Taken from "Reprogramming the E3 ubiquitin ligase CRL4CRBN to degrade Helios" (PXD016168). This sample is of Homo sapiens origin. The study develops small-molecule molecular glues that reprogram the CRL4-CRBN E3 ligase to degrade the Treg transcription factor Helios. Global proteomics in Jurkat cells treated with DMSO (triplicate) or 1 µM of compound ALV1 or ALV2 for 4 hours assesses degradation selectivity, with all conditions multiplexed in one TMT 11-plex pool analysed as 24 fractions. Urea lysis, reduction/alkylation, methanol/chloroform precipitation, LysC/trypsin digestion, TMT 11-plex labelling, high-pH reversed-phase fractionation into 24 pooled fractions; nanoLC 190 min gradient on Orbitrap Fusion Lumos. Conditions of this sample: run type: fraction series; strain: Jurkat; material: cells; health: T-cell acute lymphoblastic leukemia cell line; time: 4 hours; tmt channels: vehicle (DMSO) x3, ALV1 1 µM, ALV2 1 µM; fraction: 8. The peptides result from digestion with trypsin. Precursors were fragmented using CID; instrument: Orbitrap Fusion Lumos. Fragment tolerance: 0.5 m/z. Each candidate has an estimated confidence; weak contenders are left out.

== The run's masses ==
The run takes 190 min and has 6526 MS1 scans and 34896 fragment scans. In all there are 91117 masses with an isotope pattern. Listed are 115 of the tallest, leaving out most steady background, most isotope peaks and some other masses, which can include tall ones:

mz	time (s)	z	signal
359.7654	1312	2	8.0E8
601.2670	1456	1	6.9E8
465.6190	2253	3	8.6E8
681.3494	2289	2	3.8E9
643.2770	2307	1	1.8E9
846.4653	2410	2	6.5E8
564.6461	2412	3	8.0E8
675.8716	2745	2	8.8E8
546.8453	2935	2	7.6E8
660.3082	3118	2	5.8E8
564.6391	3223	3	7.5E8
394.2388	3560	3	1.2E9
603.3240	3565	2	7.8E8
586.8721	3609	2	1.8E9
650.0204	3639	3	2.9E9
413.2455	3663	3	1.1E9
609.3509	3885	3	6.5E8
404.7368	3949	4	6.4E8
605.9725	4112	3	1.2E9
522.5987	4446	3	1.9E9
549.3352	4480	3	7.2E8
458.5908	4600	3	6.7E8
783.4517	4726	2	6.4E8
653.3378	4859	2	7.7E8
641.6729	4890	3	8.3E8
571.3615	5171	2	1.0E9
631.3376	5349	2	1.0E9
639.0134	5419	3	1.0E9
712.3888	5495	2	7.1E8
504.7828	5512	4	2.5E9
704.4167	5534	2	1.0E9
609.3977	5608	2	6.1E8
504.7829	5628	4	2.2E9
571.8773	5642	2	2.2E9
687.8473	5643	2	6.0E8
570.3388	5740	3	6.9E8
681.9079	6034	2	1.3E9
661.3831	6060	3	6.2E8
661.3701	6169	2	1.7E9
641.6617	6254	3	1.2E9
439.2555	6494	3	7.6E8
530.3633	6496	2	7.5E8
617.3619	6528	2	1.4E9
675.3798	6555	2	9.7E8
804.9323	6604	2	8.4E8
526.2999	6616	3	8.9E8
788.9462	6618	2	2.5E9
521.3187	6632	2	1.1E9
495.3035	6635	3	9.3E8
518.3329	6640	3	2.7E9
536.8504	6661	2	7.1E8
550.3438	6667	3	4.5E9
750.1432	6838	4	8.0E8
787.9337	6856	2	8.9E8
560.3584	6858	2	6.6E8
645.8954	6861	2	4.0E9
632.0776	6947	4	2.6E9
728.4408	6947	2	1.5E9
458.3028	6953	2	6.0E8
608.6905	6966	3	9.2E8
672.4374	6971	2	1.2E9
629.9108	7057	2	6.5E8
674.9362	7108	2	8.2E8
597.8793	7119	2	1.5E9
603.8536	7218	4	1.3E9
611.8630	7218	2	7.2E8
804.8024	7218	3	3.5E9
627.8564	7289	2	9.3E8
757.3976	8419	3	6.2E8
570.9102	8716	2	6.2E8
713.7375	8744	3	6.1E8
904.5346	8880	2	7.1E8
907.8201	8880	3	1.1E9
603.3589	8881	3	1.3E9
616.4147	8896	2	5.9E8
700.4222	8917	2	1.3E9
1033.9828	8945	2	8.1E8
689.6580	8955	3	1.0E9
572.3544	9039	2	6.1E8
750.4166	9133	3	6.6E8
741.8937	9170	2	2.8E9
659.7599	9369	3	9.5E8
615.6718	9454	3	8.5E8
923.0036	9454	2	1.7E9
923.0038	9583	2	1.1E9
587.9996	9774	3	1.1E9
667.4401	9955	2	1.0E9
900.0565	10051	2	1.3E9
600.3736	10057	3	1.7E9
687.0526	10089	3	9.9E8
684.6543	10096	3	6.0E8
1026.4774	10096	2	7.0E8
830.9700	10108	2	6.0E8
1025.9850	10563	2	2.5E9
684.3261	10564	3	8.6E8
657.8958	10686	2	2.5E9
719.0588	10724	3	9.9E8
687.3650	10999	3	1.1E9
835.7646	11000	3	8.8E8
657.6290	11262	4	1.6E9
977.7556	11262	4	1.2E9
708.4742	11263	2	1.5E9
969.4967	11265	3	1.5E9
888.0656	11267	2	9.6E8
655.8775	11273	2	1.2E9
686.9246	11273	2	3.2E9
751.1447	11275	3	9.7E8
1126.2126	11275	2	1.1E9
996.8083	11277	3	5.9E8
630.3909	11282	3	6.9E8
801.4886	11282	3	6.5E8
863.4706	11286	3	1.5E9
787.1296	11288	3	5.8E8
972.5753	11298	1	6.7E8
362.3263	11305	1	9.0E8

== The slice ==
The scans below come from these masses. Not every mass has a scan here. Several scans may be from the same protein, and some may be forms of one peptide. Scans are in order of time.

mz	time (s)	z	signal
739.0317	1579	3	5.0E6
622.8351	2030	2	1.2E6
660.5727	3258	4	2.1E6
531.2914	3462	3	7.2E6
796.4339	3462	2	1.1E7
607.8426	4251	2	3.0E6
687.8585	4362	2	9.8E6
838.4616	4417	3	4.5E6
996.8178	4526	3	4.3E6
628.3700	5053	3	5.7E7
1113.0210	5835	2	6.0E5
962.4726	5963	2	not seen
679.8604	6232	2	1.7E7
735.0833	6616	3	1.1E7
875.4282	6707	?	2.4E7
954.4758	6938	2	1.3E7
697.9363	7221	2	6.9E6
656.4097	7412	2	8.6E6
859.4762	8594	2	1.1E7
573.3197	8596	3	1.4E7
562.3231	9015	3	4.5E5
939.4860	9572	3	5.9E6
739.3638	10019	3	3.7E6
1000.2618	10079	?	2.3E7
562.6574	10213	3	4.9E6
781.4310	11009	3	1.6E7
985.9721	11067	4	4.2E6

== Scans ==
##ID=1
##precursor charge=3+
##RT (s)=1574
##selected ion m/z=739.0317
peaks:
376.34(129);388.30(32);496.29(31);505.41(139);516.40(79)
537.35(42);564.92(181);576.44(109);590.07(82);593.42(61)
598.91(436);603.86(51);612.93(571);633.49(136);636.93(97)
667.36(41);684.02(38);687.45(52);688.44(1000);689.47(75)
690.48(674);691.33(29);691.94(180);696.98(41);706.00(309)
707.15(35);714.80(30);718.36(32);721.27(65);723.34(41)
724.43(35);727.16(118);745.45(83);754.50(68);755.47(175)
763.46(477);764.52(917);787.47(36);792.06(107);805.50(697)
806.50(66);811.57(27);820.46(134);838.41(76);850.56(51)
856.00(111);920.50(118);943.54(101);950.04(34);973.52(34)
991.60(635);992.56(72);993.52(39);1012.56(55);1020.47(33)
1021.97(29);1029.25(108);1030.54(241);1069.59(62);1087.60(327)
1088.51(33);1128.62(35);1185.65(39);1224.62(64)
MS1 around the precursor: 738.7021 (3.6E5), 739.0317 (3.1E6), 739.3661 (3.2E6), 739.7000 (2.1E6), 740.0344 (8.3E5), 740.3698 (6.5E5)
Marked peaks: 376.34 [y1] | 505.41 [y2] | 576.44 [y3] | 633.49 [y4] | 690.48 [y5] | 805.50 [y6] | 991.60 [y7] | 496.29 [y7^2] | 1128.62 [y8] | 564.92 [y8^2] | 1185.65 [y9] | 593.42 [y9^2] | 636.93 [y10^2] | 687.45 [y11^2] | 764.52 [y13^2] | 850.56 [y15^2] | 950.04 [y17^2] | 388.30 [b2] | 516.40 [b3] | 688.44 [b5] | 745.45 [b6] | 943.54 [b8] | 1030.54 [b9] | 1087.60 [b10] | 1224.62 [b11] | 612.93 [b11^2] | 706.00 [b12^2] | 763.46 [b13^2] | 792.06 [b14^2] | 820.46 [b15^2] | 856.00 [b16^2] | 920.50 [b17^2] | 787.47 [y6-18] | 973.52 [y7-18] | 727.16 [y12-18^2] | 1012.56 [b9-18] | 1069.59 [b10-18] | 689.47 [b5+i] | 691.33 [y5+i] | 806.50 [y6+i] | 992.56 [y7+i] | 1088.51 [b10+i]
Candidate peptides: {"(+229.16)-SAQGDGPTSGHWDGGAEK(+229.16)": "almost certain, 99%"}
Source protein: TBC1 domain family member 20 (TBC1D20, Q96BZ9)

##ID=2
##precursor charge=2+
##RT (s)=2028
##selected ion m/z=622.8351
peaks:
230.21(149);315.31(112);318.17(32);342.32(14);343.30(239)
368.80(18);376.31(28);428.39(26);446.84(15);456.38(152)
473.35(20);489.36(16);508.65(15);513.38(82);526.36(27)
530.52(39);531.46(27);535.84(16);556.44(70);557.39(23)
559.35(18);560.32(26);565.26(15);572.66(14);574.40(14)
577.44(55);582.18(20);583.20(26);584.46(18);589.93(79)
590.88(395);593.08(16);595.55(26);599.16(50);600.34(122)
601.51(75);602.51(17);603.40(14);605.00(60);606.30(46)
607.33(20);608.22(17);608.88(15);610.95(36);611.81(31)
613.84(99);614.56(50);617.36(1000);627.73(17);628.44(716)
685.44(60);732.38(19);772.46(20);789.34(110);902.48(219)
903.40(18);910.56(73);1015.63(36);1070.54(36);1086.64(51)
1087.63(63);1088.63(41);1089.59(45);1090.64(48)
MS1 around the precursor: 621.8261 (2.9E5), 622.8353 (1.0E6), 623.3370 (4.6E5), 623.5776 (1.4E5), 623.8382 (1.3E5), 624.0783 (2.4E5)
Marked peaks: 560.32 [y4] | 617.36 [y5] | 789.34 [y7] | 902.48 [y8] | 343.30 [b1] | 456.38 [b2] | 513.38 [b3] | 628.44 [b4] | 685.44 [b5] | 910.56 [b7] | 1070.54 [b8] | 318.17 [y2-17] | 315.31 [a1] | 428.39 [a2] | 600.34 [y5-17 or a4] | 613.84 [precursor-18^2] | 903.40 [y8+i]
Candidate peptides: {"(+229.16)-IIGDGPQC(+57.02)R": "almost certain, 99%"}
Source protein: Importin subunit alpha-4 (KPNA3, O00505) (or a close relative)

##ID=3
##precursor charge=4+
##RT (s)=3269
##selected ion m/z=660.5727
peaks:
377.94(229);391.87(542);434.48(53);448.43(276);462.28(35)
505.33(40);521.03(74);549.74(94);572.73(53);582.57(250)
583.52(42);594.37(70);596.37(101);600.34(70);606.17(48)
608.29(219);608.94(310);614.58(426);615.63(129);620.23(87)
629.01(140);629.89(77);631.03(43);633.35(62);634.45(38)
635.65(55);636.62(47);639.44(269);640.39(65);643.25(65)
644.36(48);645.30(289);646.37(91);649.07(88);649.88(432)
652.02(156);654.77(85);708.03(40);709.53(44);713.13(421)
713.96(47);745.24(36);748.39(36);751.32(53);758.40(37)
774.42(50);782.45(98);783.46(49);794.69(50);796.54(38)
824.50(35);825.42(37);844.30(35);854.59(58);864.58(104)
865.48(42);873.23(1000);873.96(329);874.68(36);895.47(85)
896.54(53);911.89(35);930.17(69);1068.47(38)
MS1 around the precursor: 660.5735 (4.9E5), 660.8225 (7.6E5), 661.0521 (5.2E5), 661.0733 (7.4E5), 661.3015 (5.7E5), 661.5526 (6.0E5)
Marked peaks: 505.33 [y4] | 633.35 [y5] | 608.29 [y10^2] | 709.53 [y12^2] | 824.50 [y14^2] | 873.23 [y15^2] | 582.57 [y15^3] | 620.23 [y16^3] | 645.30 [b4] | 782.45 [b5] | 391.87 [b5^2] | 895.47 [b6] | 448.43 [b6^2] | 748.39 [b12^2] | 713.13 [b11^2 or y19^3] | 646.37 [b4+i] | 783.46 [b5+i] | 896.54 [b6+i]
Candidate peptides: {"(+229.16)-LC(+57.02)AAHLPTESDAPNHYQAVC(+57.02)R": "almost certain, 99%"}
Source protein: Protein spire homolog 1 (SPIRE1, Q08AE8)

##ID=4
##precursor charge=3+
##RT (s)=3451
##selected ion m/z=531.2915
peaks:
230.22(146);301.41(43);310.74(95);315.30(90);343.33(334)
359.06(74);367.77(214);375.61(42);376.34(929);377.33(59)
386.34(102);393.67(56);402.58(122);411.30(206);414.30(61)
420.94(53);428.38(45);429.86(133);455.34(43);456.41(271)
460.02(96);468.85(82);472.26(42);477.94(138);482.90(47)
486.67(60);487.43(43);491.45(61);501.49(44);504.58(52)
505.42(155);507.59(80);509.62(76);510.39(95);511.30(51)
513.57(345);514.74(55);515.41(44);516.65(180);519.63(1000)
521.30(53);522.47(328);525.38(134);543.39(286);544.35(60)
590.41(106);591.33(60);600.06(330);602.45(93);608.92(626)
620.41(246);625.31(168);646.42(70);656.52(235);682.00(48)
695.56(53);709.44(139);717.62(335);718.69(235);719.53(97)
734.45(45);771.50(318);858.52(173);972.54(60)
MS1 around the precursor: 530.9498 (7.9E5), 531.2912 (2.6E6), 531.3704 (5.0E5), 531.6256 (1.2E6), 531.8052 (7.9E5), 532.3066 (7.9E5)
Marked peaks: 376.34 [y1] | 505.42 [y2] | 620.41 [y3] | 310.74 [y3^2] | 734.45 [y4] | 367.77 [y4^2] | 411.30 [y5^2] | 468.85 [y6^2] | 646.42 [y9^2] | 414.30 [b2] | 543.39 [b3] | 656.52 [b4] | 771.50 [b5] | 858.52 [b6] | 429.86 [b6^2] | 972.54 [b7] | 608.92 [b9^2] | 602.45 [y3-18] | 460.02 [y6-18^2] | 420.94 [b6-18^2] | 477.94 [b7-18^2] | 600.06 [b9-18^2] | 515.41 [a3] | 386.34 [a2 or b5^2]
Candidate peptides: {"(+229.16)-ALELDSNN(+0.98)EK(+229.16)": "almost certain, 99%"}
Source protein: Peptidyl-prolyl cis-trans isomerase FKBP4 (FKBP4, Q02790)

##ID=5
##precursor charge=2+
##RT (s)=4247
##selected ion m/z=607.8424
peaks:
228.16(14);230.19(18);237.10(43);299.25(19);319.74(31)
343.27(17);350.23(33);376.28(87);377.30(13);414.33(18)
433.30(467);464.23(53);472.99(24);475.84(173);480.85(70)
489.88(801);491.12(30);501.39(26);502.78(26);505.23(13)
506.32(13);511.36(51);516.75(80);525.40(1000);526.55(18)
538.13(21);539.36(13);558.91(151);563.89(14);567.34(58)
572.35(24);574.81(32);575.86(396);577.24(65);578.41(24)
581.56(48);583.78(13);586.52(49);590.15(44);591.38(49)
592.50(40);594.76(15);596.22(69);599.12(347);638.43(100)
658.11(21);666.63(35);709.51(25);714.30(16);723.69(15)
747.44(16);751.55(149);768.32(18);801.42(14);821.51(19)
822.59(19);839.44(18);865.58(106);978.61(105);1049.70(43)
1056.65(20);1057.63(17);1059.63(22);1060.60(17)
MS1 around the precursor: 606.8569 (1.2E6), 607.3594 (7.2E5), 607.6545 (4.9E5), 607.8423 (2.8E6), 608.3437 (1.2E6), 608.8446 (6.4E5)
Marked peaks: 237.10 [y2] | 350.23 [y3] | 464.23 [y4] | 577.24 [y5] | 501.39 [b3] | 638.43 [b4] | 751.55 [b5] | 376.28 [b5^2] | 865.58 [b6] | 433.30 [b6^2] | 978.61 [b7] | 489.88 [b7^2] | 1049.70 [b8] | 525.40 [b8^2] | 599.12 [precursor-18^2] | 578.41 [y5+i]
Candidate peptides: {"(+229.16)-LASHLNLAM(+15.99)": "almost certain, 99%"}
Source protein: Peptidyl-prolyl cis-trans isomerase FKBP4 (FKBP4, Q02790)

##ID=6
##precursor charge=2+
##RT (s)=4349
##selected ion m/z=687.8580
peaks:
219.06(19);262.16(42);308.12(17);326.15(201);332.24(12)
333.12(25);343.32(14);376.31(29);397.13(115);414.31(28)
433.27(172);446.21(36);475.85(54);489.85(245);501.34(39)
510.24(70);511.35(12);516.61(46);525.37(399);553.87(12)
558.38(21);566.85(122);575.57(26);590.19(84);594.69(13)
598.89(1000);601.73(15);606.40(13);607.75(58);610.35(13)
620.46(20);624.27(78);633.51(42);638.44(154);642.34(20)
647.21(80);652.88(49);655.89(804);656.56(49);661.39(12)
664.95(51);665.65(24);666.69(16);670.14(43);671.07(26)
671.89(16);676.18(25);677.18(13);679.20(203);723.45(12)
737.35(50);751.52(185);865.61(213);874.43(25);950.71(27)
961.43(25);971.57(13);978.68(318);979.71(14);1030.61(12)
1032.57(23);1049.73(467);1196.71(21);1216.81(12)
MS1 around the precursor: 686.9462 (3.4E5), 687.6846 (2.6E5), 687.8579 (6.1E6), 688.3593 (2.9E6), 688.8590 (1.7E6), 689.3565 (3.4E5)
Compared with scan 5, this peptide measures about 160.03 Da heavier. Shared peaks include scan 5's b5, b5^2, b6, b6^2, b7, b7^2, b8 and b8^2. Moved by the same mass: scan 5's y2 to 397.13 (y3 here), y3 to 510.24 (y4 here), y4 to 624.27 (y5 here), y5 to 737.35 (y6 here).
Marked peaks: 326.15 [y2] | 397.13 [y3] | 510.24 [y4] | 624.27 [y5] | 737.35 [y6] | 874.43 [y7] | 961.43 [y8] | 343.32 [b1] | 414.31 [b2] | 501.34 [b3] | 638.44 [b4] | 751.52 [b5] | 376.31 [b5^2] | 865.61 [b6] | 433.27 [b6^2] | 978.68 [b7] | 489.85 [b7^2] | 1049.73 [b8] | 525.37 [b8^2] | 1196.71 [b9] | 598.89 [b9^2] | 620.46 [b4-18] | 950.71 [a7] | 679.20 [precursor-18^2] | 511.35 [y4+i] | 979.71 [b7+i]
Candidate peptides: {"(+229.16)-LASHLNLAM(+15.99)C(+57.02)": "almost certain, 99%"}
Source protein: Peptidyl-prolyl cis-trans isomerase FKBP4 (FKBP4, Q02790)

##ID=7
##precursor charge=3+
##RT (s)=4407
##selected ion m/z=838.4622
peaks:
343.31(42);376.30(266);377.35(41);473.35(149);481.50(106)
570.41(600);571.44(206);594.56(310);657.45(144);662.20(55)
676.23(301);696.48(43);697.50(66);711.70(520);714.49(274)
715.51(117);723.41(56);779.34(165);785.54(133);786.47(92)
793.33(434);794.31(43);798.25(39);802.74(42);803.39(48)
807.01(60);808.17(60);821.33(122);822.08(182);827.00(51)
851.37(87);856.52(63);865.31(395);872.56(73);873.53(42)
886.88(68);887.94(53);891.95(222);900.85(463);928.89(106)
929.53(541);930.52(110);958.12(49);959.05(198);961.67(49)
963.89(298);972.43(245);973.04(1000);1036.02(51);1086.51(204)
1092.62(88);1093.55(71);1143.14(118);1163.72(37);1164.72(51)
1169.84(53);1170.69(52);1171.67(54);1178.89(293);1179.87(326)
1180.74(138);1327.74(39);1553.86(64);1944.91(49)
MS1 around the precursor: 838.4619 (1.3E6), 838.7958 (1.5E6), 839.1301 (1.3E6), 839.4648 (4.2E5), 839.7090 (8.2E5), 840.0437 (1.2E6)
Marked peaks: 376.30 [y1] | 473.35 [y2] | 570.41 [y3] | 657.45 [y4] | 714.49 [y5] | 785.54 [y6] | 872.56 [y7] | 929.53 [y8] | 1092.62 [y9] | 1163.72 [y10] | 1036.02 [y15^2] | 1086.51 [y16^2] | 343.31 [b1] | 961.67 [b4] | 481.50 [b4^2] | 594.56 [b6^2] | 676.23 [b7^2] | 711.70 [b8^2] | 793.33 [b9^2] | 821.33 [b10^2] | 865.31 [b11^2] | 900.85 [b12^2] | 928.89 [b13^2] | 972.43 [b14^2] | 696.48 [y5-18] | 697.50 [y5-17] | 1169.84 [b6-18] | 891.95 [b12-17^2 or b12-18^2] | 963.89 [b14-18^2 or b14-17^2] | 377.35 [y1+i] | 571.44 [y3+i] | 715.51 [y5+i] | 873.53 [y7+i] | 930.52 [y8+i] | 1093.55 [y9+i]
Candidate peptides: {"(+229.16)-ITC(+57.02)K(+229.16)PEYAYGSAGSPPK(+229.16)": "almost certain, 99%"}
Source protein: Peptidyl-prolyl cis-trans isomerase FKBP4 (FKBP4, Q02790)

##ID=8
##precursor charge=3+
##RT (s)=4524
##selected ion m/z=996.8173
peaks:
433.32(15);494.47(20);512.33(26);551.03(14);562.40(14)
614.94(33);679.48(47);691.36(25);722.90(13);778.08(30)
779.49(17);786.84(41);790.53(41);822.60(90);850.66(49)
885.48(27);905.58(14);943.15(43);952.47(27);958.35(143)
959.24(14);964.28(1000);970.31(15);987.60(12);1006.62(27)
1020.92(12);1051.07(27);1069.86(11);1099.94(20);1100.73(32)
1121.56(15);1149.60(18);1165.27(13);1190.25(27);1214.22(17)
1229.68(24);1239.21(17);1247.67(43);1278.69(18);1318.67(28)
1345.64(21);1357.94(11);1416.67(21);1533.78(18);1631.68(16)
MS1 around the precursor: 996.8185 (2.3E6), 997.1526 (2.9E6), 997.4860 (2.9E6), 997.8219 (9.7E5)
Marked peaks: none
Candidate peptides: unknown

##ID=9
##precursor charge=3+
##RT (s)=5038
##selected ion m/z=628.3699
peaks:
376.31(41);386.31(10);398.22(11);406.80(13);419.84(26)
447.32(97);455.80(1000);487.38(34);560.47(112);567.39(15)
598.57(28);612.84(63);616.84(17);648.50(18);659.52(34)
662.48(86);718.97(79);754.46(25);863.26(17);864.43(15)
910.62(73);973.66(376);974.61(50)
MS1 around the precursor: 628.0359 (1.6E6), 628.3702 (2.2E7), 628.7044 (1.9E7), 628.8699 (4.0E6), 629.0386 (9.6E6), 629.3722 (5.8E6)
Marked peaks: 376.31 [y1] | 447.32 [y2] | 560.47 [y3] | 659.52 [y4] | 973.66 [y7] | 487.38 [y7^2] | 386.31 [b1] | 910.62 [b7] | 455.80 [b7^2] | 612.84 [b10^2] | 662.48 [b11^2] | 718.97 [b12^2] | 754.46 [b13^2] | 974.61 [y7+i]
Candidate peptides: {"(+229.16)-RPGAALDPGC(+57.02)VLAK(+229.16)": "almost certain, 99%"}
Source protein: Acetyl-CoA carboxylase 1 (ACACA, Q13085)

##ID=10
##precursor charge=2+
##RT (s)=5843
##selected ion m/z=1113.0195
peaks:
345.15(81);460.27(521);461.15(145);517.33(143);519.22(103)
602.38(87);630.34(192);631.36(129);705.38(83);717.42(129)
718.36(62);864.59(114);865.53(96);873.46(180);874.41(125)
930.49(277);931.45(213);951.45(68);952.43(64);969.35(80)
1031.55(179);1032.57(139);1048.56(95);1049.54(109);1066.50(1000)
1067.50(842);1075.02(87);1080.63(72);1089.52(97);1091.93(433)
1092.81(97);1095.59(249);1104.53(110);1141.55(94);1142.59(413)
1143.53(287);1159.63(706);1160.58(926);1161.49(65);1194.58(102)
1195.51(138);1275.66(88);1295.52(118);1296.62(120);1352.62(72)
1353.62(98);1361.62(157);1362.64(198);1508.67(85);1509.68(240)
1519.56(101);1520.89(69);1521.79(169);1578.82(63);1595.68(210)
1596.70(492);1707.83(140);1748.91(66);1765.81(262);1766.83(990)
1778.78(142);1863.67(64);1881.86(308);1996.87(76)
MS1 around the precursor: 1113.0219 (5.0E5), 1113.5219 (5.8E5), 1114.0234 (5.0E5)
Marked peaks: 519.22 [y5] | 705.38 [y6] | 873.46 [y8] | 930.49 [y9] | 1031.55 [y10] | 1159.63 [y11] | 1361.62 [y13] | 1508.67 [y14] | 1595.68 [y15] | 1765.81 [y17] | 345.15 [b1] | 460.27 [b2] | 517.33 [b3] | 630.34 [b4] | 717.42 [b5] | 864.59 [b6] | 951.45 [b7] | 1066.50 [b8] | 1194.58 [b9] | 1295.52 [b10] | 1352.62 [b11] | 1520.89 [b13] | 1141.55 [y11-18] | 1142.59 [y11-17] | 1578.82 [y15-17] | 1748.91 [y17-17] | 1048.56 [b8-18] | 1049.54 [b8-17] | 602.38 [a4] | 461.15 [b2+i] | 718.36 [b5+i] | 874.41 [y8+i] | 1032.57 [y10+i] | 1067.50 [b8+i] | 1143.53 [y11-17+i] | 1296.62 [b10+i]
Candidate peptides: {"(+229.16)-DDGISFSN(+0.98)QTGPAWAGSER": "almost certain, 99%"}
Source protein: Eukaryotic translation initiation factor 2 subunit 2 (EIF2S2, P20042)

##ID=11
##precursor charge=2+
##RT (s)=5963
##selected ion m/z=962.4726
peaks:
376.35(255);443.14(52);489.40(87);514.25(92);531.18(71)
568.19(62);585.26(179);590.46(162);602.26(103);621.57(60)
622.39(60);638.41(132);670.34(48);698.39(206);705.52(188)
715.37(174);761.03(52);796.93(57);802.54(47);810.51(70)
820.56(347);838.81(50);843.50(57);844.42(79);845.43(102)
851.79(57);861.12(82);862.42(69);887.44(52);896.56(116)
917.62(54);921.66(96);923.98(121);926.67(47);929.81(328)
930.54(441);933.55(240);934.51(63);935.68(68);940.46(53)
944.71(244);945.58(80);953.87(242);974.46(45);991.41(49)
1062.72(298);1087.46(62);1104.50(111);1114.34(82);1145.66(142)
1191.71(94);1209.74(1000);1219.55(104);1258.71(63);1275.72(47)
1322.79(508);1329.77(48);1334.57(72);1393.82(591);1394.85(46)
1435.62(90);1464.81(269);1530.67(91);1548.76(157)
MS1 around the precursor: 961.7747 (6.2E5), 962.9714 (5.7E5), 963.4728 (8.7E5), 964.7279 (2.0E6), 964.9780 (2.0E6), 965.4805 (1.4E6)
Marked peaks: 376.35 [y1] | 489.40 [y2] | 590.46 [y3] | 705.52 [y4] | 820.56 [y5] | 933.55 [y6] | 1062.72 [y7] | 1209.74 [y8] | 1322.79 [y9] | 1393.82 [y10] | 1464.81 [y11] | 796.93 [y12^2] | 531.18 [b5] | 602.26 [b6] | 715.37 [b7] | 862.42 [b8] | 991.41 [b9] | 1104.50 [b10] | 1219.55 [b11] | 1334.57 [b12] | 1435.62 [b13] | 1548.76 [b14] | 802.54 [y5-18] | 1191.71 [y8-18] | 443.14 [b4-17] | 514.25 [b5-17] | 585.26 [b6-17] | 698.39 [b7-17] | 844.42 [b8-18] | 845.43 [b8-17] | 974.46 [b9-17] | 1087.46 [b10-17] | 1530.67 [b14-18] | 953.87 [precursor-18^2] | 934.51 [y6+i] | 1394.85 [y10+i]
Candidate peptides: {"C(+57.02)GNQAAIM(+15.99)ELDDTLK(+229.16)": "almost certain, 99%"}
Source protein: Serine/threonine-protein phosphatase 2A catalytic subunit alpha isoform (PPP2CA, P67775) (or a close relative)

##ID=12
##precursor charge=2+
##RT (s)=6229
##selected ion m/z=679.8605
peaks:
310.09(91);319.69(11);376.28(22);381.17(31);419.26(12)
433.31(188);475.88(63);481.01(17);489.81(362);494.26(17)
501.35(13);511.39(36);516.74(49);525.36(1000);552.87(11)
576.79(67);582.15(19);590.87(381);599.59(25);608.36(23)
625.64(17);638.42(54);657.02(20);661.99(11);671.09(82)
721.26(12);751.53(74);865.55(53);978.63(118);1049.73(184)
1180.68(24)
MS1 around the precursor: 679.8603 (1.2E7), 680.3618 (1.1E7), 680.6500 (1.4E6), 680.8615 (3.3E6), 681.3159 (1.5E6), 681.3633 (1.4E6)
Relative to scan 6, the neutral mass is about 15.99 Da lighter. The peaks in common include scan 6's b5, b5^2, b6, b6^2, b7, b7^2, b8 and b8^2. Shifted by that mass, divided by the ion's charge: scan 6's b9 to 1180.68, b9^2 to 590.87, y2 to 310.09, y3 to 381.17, y4 to 494.26.
Marked peaks: 310.09 [y2] | 381.17 [y3] | 494.26 [y4] | 608.36 [y5] | 501.35 [b3] | 638.42 [b4] | 751.53 [b5] | 376.28 [b5^2] | 865.55 [b6] | 433.31 [b6^2] | 978.63 [b7] | 489.81 [b7^2] | 1049.73 [b8] | 525.36 [b8^2] | 1180.68 [b9] | 590.87 [b9^2] | 671.09 [precursor-18^2]
Candidate peptides: {"(+229.16)-LASHLNLAMC(+57.02)": "almost certain, 99%"}
Source protein: Peptidyl-prolyl cis-trans isomerase FKBP4 (FKBP4, Q02790)

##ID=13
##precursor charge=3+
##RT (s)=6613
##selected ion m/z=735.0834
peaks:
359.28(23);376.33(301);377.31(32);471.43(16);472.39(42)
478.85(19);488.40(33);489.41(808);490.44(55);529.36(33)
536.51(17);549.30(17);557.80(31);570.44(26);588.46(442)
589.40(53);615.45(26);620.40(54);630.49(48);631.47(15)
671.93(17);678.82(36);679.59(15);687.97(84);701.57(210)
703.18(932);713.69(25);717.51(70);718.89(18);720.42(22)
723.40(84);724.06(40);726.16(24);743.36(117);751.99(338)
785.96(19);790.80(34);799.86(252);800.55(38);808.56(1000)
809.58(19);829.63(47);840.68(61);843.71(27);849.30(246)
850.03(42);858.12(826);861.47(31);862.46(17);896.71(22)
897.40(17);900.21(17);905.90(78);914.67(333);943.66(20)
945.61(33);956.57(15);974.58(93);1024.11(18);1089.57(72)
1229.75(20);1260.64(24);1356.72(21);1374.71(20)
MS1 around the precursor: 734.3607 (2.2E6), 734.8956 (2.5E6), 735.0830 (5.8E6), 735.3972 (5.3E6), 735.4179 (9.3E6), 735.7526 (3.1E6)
Marked peaks: 376.33 [y1] | 489.41 [y2] | 588.46 [y3] | 701.57 [y4] | 829.63 [y5] | 943.66 [y6] | 557.80 [y8^2] | 1229.75 [y9] | 615.45 [y9^2] | 529.36 [b3] | 630.49 [b4] | 717.51 [b5] | 861.47 [b7] | 974.58 [b8] | 1089.57 [b9] | 1260.64 [b11] | 1374.71 [b12] | 687.97 [b12^2] | 751.99 [b13^2] | 808.56 [b14^2] | 858.12 [b15^2] | 914.67 [b16^2] | 570.44 [y3-18] | 1356.72 [b12-18] | 849.30 [b15-18^2] | 799.86 [b14-18^2 or b14-17^2] | 377.31 [y1+i] | 490.44 [y2+i] | 589.40 [y3+i] | 631.47 [b4+i] | 862.46 [b7+i]
Candidate peptides: {"(+229.16)-ELGTSGSIDGNNQLVIK(+229.16)": "almost certain, 99%"}
Source protein: Eukaryotic translation initiation factor 2 subunit 2 (EIF2S2, P20042)

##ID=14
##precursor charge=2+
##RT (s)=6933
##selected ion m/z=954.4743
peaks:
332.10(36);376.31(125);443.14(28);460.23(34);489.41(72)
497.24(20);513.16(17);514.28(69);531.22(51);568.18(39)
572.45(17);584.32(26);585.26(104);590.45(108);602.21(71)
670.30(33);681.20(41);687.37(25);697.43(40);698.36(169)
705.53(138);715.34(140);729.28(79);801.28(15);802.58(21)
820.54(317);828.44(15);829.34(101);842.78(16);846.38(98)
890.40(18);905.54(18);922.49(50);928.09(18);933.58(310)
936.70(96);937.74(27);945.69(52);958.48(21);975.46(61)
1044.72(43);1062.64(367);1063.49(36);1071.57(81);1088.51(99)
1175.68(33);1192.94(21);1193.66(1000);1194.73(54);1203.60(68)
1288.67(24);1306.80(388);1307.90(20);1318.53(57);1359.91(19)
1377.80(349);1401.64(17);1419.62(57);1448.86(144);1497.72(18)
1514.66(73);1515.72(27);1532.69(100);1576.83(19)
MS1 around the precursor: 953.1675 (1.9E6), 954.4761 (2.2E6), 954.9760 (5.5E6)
Against scan 11, this peptide measures about 16.00 Da lighter. Recurring here: that scan's b7, y1, y2, y3, y4, y5, y6 and y7. Moved by the same mass: scan 11's b8 to 846.38, b9 to 975.46, b10 to 1088.51, b11 to 1203.60, b12 to 1318.53.
Marked peaks: 376.31 [y1] | 489.41 [y2] | 590.45 [y3] | 705.53 [y4] | 820.54 [y5] | 933.58 [y6] | 1062.64 [y7] | 1193.66 [y8] | 1306.80 [y9] | 1377.80 [y10] | 1448.86 [y11] | 332.10 [b3] | 460.23 [b4] | 531.22 [b5] | 602.21 [b6] | 715.34 [b7] | 846.38 [b8] | 975.46 [b9] | 1088.51 [b10] | 1203.60 [b11] | 1318.53 [b12] | 1419.62 [b13] | 1532.69 [b14] | 572.45 [y3-18] | 802.58 [y5-18] | 1044.72 [y7-18] | 1175.68 [y8-18] | 1288.67 [y9-18] | 443.14 [b4-17] | 514.28 [b5-17] | 584.32 [b6-18] | 585.26 [b6-17] | 697.43 [b7-18] | 698.36 [b7-17] | 828.44 [b8-18] | 829.34 [b8-17] | 958.48 [b9-17] | 1071.57 [b10-17] | 1401.64 [b13-18] | 1514.66 [b14-18] | 945.69 [precursor-18^2] | 1063.49 [y7+i] | 1194.73 [y8+i] | 1307.90 [y9+i]
Candidate peptides: {"C(+57.02)GNQAAIMELDDTLK(+229.16)": "almost certain, 99%"}
Source protein: Serine/threonine-protein phosphatase 2A catalytic subunit alpha isoform (PPP2CA, P67775) (or a close relative)

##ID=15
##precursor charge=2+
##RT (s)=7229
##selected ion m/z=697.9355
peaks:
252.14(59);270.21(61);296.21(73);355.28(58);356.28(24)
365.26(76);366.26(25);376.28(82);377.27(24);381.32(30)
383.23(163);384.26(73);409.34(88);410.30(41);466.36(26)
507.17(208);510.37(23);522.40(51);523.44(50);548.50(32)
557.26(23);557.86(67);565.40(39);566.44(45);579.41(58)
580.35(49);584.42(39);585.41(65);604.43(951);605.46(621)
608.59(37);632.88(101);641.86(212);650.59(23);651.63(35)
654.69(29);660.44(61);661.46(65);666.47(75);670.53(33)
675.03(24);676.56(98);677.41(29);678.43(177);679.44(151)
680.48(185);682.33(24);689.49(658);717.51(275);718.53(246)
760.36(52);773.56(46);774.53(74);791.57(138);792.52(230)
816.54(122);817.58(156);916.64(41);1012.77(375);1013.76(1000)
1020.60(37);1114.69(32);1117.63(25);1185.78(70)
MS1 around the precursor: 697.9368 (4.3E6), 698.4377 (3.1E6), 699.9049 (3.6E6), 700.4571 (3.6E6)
Marked peaks: 376.28 [y1] | 604.43 [y3] | 717.51 [y4] | 816.54 [y5] | 1012.77 [y7] | 641.86 [y10^2] | 383.23 [b4] | 579.41 [b6] | 678.43 [b7] | 791.57 [b8] | 365.26 [b4-18] | 660.44 [b7-18] | 773.56 [b8-18] | 355.28 [a4] | 507.17 [y7^2 or y2] | 377.27 [y1+i]
Candidate peptides: {"IPATPVVIPMK(+229.16)": "almost certain, 99%"}
Source protein: Mediator of DNA damage checkpoint protein 1 (MDC1, Q14676)

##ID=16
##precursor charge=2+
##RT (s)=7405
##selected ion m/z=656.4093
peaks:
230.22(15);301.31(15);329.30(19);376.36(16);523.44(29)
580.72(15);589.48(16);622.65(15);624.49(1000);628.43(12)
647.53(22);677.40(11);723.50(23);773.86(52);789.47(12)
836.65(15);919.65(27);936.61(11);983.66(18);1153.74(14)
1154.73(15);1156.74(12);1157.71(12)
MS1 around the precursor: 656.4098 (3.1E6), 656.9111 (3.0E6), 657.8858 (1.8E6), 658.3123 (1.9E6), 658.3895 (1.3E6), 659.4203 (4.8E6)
Marked peaks: 376.36 [y1] | 523.44 [y2] | 723.50 [y4] | 329.30 [b1] | 589.48 [b3] | 936.61 [b6] | 919.65 [b6-17] | 301.31 [a1] | 647.53 [precursor-18^2]
Candidate peptides: {"(+229.16)-VFLAEFK(+229.16)": "about even, 50%", "(+229.16)-VM(+15.99)LTVFK(+229.16)": "about even, 40%"}
More than one sequence is compatible with the scan.

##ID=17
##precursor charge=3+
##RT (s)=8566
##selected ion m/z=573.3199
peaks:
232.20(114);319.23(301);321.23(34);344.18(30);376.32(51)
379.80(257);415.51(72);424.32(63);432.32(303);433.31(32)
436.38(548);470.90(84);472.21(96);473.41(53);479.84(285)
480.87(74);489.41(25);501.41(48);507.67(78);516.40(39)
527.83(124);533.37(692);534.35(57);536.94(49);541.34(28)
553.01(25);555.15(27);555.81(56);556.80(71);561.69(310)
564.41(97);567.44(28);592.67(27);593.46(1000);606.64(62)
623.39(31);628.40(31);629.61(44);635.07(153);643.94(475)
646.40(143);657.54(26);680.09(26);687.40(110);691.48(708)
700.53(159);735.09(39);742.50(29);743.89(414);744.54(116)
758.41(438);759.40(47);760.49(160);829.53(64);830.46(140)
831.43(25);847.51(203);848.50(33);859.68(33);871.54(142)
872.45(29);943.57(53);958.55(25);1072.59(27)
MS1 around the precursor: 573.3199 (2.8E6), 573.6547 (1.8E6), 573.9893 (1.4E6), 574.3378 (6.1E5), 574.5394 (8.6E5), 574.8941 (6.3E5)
Marked peaks: 232.20 [y2] | 319.23 [y3] | 432.32 [y4] | 533.37 [y5] | 646.40 [y6] | 760.49 [y7] | 847.51 [y8] | 424.32 [y8^2] | 501.41 [b3] | 687.40 [b4] | 758.41 [b5] | 379.80 [b5^2] | 871.54 [b6] | 436.38 [b6^2] | 958.55 [b7] | 479.84 [b7^2] | 1072.59 [b8] | 536.94 [b8^2] | 593.46 [b9^2] | 643.94 [b10^2] | 700.53 [b11^2] | 743.89 [b12^2] | 628.40 [y6-18] | 742.50 [y7-18] | 829.53 [y8-18] | 830.46 [y8-17] | 943.57 [y9-17] | 470.90 [b7-18^2] | 527.83 [b8-18^2] | 635.07 [b10-18^2] | 691.48 [b11-18^2] | 433.31 [y4+i] | 534.35 [y5+i] | 759.40 [b5+i] | 831.43 [y8-17+i] | 848.50 [y8+i] | 872.45 [b6+i]
Candidate peptides: {"(+229.16)-EAAWAISNLTISGR": "almost certain, 99%"}
Source protein: Importin subunit alpha-4 (KPNA3, O00505) (or a close relative)

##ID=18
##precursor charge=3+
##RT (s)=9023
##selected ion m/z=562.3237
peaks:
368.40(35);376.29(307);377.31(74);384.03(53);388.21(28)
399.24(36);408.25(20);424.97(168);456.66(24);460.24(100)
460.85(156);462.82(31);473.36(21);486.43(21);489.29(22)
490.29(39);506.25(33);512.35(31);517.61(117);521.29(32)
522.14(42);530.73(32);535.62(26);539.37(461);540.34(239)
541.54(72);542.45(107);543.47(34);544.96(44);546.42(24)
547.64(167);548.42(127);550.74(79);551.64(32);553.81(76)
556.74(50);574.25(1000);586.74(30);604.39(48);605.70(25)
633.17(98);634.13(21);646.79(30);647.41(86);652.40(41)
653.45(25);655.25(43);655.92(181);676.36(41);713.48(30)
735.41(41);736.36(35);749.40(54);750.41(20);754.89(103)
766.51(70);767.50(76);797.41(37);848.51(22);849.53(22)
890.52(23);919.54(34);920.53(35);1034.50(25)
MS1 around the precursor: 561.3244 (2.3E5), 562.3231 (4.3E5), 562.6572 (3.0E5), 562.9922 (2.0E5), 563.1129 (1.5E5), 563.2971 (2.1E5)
Marked peaks: 376.29 [y1] | 539.37 [y2] | 652.40 [y3] | 766.51 [y4] | 604.39 [b3] | 735.41 [b4] | 848.51 [b5] | 424.97 [b5^2] | 919.54 [b6] | 460.24 [b6^2] | 517.61 [b7^2] | 574.25 [b8^2] | 377.31 [y1+i]
Candidate peptides: {"(+229.16)-INM(+15.99)MLANLYK(+229.16)": "highly likely, 85%", "(+229.16)-INMM(+15.99)LANLYK(+229.16)": "less likely, 10%"}
Too few site-determining ions to place the modification firmly.
Source protein: Anaphase-promoting complex subunit 7 (ANAPC7, Q9UJX3)

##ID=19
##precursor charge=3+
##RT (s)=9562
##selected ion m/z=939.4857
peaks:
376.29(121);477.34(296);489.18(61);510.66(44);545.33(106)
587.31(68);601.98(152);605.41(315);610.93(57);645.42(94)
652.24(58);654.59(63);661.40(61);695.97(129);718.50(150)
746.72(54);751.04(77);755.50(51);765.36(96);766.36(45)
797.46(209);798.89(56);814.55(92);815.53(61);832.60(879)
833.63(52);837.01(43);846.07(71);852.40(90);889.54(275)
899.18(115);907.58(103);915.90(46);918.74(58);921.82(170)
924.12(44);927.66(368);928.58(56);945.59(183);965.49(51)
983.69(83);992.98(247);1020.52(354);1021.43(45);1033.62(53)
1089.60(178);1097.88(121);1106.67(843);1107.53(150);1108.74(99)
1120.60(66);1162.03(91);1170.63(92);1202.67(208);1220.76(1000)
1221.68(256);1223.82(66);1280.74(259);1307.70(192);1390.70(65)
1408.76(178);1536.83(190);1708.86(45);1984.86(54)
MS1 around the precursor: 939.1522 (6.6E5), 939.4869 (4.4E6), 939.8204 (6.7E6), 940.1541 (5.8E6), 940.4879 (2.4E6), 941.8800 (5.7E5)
Marked peaks: 376.29 [y1] | 477.34 [y2] | 605.41 [y3] | 718.50 [y4] | 832.60 [y5] | 945.59 [y6] | 1223.82 [y8] | 1280.74 [y9] | 755.50 [y11^2] | 798.89 [y12^2] | 899.18 [y14^2] | 661.40 [b4] | 889.54 [b6] | 1020.52 [b7] | 1220.76 [b9] | 610.93 [b9^2] | 1307.70 [b10] | 654.59 [b10^2] | 1536.83 [b12] | 797.46 [b13^2] | 1708.86 [b14] | 1984.86 [b16] | 992.98 [b16^2] | 1106.67 [b18^2] | 1170.63 [b19^2] | 587.31 [y3-18] | 814.55 [y5-18] | 1089.60 [b8-18] | 1202.67 [b9-18] | 645.42 [b10-18^2] | 846.07 [b14-18^2] | 695.97 [b11-18^2 or y10-18^2] | 927.66 [b15-18^2 or y6-18] | 1408.76 [y10 or b11] | 833.63 [y5+i] | 1021.43 [b7+i] | 1221.68 [b9+i]
Candidate peptides: {"(+229.16)-NSTEDIMSLSTQGDYINLQTK(+229.16)": "almost certain, 99%"}
Source protein: Ras-related protein Rab-7L1 (RAB29, O14966)

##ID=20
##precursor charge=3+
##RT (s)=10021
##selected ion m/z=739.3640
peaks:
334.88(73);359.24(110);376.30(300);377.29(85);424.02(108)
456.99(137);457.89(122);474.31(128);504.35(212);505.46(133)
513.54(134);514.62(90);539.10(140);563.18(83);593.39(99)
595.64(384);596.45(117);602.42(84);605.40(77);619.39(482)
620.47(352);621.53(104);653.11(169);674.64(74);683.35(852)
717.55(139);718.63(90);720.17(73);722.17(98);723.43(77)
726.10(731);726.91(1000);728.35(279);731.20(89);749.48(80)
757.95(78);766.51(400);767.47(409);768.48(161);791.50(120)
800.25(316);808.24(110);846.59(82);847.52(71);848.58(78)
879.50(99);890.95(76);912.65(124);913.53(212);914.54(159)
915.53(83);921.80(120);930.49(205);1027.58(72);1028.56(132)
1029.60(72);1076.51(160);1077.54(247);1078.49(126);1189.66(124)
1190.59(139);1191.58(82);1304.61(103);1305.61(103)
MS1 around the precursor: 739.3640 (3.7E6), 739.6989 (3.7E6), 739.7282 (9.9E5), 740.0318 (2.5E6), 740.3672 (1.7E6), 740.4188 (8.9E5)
Marked peaks: 376.30 [y1] | 504.35 [y2] | 619.39 [y3] | 766.51 [y4] | 913.53 [y5] | 1027.58 [y6] | 800.25 [y11^2] | 1076.51 [b8] | 539.10 [b8^2] | 1189.66 [b9] | 595.64 [b9^2] | 726.10 [b11^2] | 359.24 [y1-17] | 377.29 [y1+i] | 914.54 [y5+i]
Candidate peptides: {"(+229.16)-DASDDLDDLNFFN(+0.98)QK(+229.16)": "more likely than not, 70%", "(+229.16)-DASDDLDDLNFFNQ(+0.98)K(+229.16)": "less likely, 30%"}
Too few site-determining ions to place the modification firmly.
Source protein: Eukaryotic translation initiation factor 2 subunit 2 (EIF2S2, P20042)

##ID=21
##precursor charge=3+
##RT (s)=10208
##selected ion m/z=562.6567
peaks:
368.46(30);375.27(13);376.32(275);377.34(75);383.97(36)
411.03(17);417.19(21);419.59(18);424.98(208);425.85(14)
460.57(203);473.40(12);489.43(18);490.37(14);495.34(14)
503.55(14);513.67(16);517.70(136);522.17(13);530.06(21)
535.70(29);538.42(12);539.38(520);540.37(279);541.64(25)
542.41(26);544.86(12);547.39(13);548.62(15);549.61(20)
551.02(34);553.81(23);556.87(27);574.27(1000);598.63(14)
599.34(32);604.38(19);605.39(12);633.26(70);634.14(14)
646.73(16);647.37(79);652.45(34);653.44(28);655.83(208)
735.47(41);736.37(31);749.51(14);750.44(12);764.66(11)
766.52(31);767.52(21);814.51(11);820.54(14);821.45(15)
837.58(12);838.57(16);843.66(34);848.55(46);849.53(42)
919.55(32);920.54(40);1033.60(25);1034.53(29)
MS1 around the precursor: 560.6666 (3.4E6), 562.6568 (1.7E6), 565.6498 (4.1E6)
Marked peaks: 376.32 [y1] | 539.38 [y2] | 652.45 [y3] | 766.52 [y4] | 383.97 [y4^2] | 735.47 [b4] | 848.55 [b5] | 424.98 [b5^2] | 919.55 [b6] | 460.57 [b6^2] | 1033.60 [b7] | 517.70 [b7^2] | 574.27 [b8^2] | 655.83 [b9^2] | 377.34 [y1+i]
Candidate peptides: {"(+229.16)-INM(+15.99)MLANLYK(+229.16) isolated at M+1": "more likely than not, 70%", "(+229.16)-INMM(+15.99)LANLYK(+229.16) isolated at M+1": "less likely, 15%", "(+229.16)-IN(+0.98)M(+15.99)MLANLYK(+229.16)": "less likely, 10%", "(+229.16)-INM(+15.99)MLAN(+0.98)LYK(+229.16)": "less likely, 5%"}
Source protein: Anaphase-promoting complex subunit 7 (ANAPC7, Q9UJX3)

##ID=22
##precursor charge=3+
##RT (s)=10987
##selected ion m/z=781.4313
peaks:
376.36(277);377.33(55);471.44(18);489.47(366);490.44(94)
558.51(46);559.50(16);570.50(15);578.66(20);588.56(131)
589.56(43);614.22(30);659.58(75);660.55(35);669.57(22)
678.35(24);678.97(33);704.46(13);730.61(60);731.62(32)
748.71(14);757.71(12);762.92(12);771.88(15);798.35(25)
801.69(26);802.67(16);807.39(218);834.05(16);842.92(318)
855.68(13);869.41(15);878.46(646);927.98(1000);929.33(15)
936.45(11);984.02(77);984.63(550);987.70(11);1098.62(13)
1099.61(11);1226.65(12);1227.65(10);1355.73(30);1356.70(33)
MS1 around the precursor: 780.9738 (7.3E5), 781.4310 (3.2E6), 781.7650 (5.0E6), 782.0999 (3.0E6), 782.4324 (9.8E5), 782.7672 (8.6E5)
Marked peaks: 376.36 [y1] | 489.47 [y2] | 588.56 [y3] | 659.58 [y4] | 730.61 [y5] | 801.69 [y6] | 558.51 [b3] | 1098.62 [b9] | 578.66 [b10^2] | 1355.73 [b12] | 678.35 [b12^2] | 807.39 [b14^2] | 984.02 [b18^2] | 669.57 [b12-18^2] | 377.33 [y1+i] | 490.44 [y2+i] | 559.50 [b3+i] | 589.56 [y3+i] | 660.55 [y4+i] | 731.62 [y5+i] | 802.67 [y6+i] | 1099.61 [b9+i]
Candidate peptides: {"(+229.16)-SQLPAEGDAGAEWAAAVLK(+229.16)": "almost certain, 99%"}
Source protein: Mediator of DNA damage checkpoint protein 1 (MDC1, Q14676)

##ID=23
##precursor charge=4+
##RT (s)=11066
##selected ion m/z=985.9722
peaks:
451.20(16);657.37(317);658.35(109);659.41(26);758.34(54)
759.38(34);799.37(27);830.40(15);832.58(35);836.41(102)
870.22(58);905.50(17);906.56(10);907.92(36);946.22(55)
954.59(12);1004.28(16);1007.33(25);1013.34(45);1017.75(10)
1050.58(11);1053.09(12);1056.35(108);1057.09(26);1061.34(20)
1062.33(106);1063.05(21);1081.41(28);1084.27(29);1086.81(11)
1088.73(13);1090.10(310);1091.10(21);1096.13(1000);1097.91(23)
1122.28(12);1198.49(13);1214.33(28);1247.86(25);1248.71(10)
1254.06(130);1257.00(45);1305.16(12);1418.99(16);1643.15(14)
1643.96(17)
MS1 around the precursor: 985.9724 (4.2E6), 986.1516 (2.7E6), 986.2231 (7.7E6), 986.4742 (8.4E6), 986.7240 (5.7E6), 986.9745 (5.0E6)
Marked peaks: 657.37 [y5] | 758.34 [y6] | 1062.33 [b27^3] | 658.35 [y5+i] | 759.38 [y6+i]
Candidate peptides: {"(+229.16)-MSFSSNLNHYGMTHVASVSDVLLDNSFTPPC(+57.02)QR": "highly likely, 90%"}
Source protein: Acetyl-CoA carboxylase 1 (ACACA, Q13085)

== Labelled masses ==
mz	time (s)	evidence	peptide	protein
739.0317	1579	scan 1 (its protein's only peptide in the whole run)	(+229.16)-SAQGDGPTSGHWDGGAEK(+229.16)	TBC1D20 (rests on one peptide)
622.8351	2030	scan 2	(+229.16)-IIGDGPQC(+57.02)R	KPNA3 (or a close relative)
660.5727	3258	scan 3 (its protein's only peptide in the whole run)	(+229.16)-LC(+57.02)AAHLPTESDAPNHYQAVC(+57.02)R	SPIRE1 (rests on one peptide)
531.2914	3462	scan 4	(+229.16)-ALELDSNN(+0.98)EK(+229.16)	FKBP4
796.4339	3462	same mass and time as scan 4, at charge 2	(+229.16)-ALELDSNN(+0.98)EK(+229.16)	FKBP4
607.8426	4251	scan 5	(+229.16)-LASHLNLAM(+15.99)	FKBP4
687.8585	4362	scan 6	(+229.16)-LASHLNLAM(+15.99)C(+57.02)	FKBP4
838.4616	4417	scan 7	(+229.16)-ITC(+57.02)K(+229.16)PEYAYGSAGSPPK(+229.16)	FKBP4
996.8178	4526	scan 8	unlabelled	-
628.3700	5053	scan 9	(+229.16)-RPGAALDPGC(+57.02)VLAK(+229.16)	ACACA
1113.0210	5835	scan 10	(+229.16)-DDGISFSN(+0.98)QTGPAWAGSER	EIF2S2
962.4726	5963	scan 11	C(+57.02)GNQAAIM(+15.99)ELDDTLK(+229.16)	PPP2CA (or a close relative)
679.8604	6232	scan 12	(+229.16)-LASHLNLAMC(+57.02)	FKBP4
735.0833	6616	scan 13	(+229.16)-ELGTSGSIDGNNQLVIK(+229.16)	EIF2S2
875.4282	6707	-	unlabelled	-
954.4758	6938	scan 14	C(+57.02)GNQAAIMELDDTLK(+229.16)	PPP2CA (or a close relative)
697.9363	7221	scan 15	IPATPVVIPMK(+229.16)	MDC1
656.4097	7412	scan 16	(+229.16)-VFLAEFK(+229.16) (uncertain)	-
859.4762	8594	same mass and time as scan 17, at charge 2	(+229.16)-EAAWAISNLTISGR	KPNA3 (or a close relative)
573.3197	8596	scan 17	(+229.16)-EAAWAISNLTISGR	KPNA3 (or a close relative)
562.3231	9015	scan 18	(+229.16)-INM(+15.99)MLANLYK(+229.16) (site uncertain)	ANAPC7
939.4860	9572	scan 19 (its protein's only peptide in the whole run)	(+229.16)-NSTEDIMSLSTQGDYINLQTK(+229.16)	RAB29 (rests on one peptide)
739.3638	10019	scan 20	(+229.16)-DASDDLDDLNFFN(+0.98)QK(+229.16) (site uncertain)	EIF2S2
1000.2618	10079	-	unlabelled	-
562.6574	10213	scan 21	(+229.16)-INM(+15.99)MLANLYK(+229.16) isolated at M+1 (modification uncertain)	ANAPC7
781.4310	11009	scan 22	(+229.16)-SQLPAEGDAGAEWAAAVLK(+229.16)	MDC1
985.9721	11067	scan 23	(+229.16)-MSFSSNLNHYGMTHVASVSDVLLDNSFTPPC(+57.02)QR	ACACA

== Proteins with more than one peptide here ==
- Scans 2 and 17: 2 peptides of Importin subunit alpha-4 (KPNA3, O00505). These scans cover residues 184-192 and 387-400 of its 521 residues. Each could also come from a close relative.
- Scans 4, 5, 6, 7 and 12: 4 peptides of Peptidyl-prolyl cis-trans isomerase FKBP4 (FKBP4, Q02790). These scans cover residues 105-121, 319-328 and 345-354 of its 459 residues.
- Scans 9 and 23: 2 peptides of Acetyl-CoA carboxylase 1 (ACACA, Q13085). These scans cover residues 804-817 and 1200-1232 of its 2346 residues.
- Scans 10, 13 and 20: 3 peptides of Eukaryotic translation initiation factor 2 subunit 2 (EIF2S2, P20042). These scans cover residues 65-79, 154-172 and 243-259 of its 333 residues.
- Scans 15 and 22: 2 peptides of Mediator of DNA damage checkpoint protein 1 (MDC1, Q14676). These scans cover residues 338-348 and 598-616 of its 2089 residues.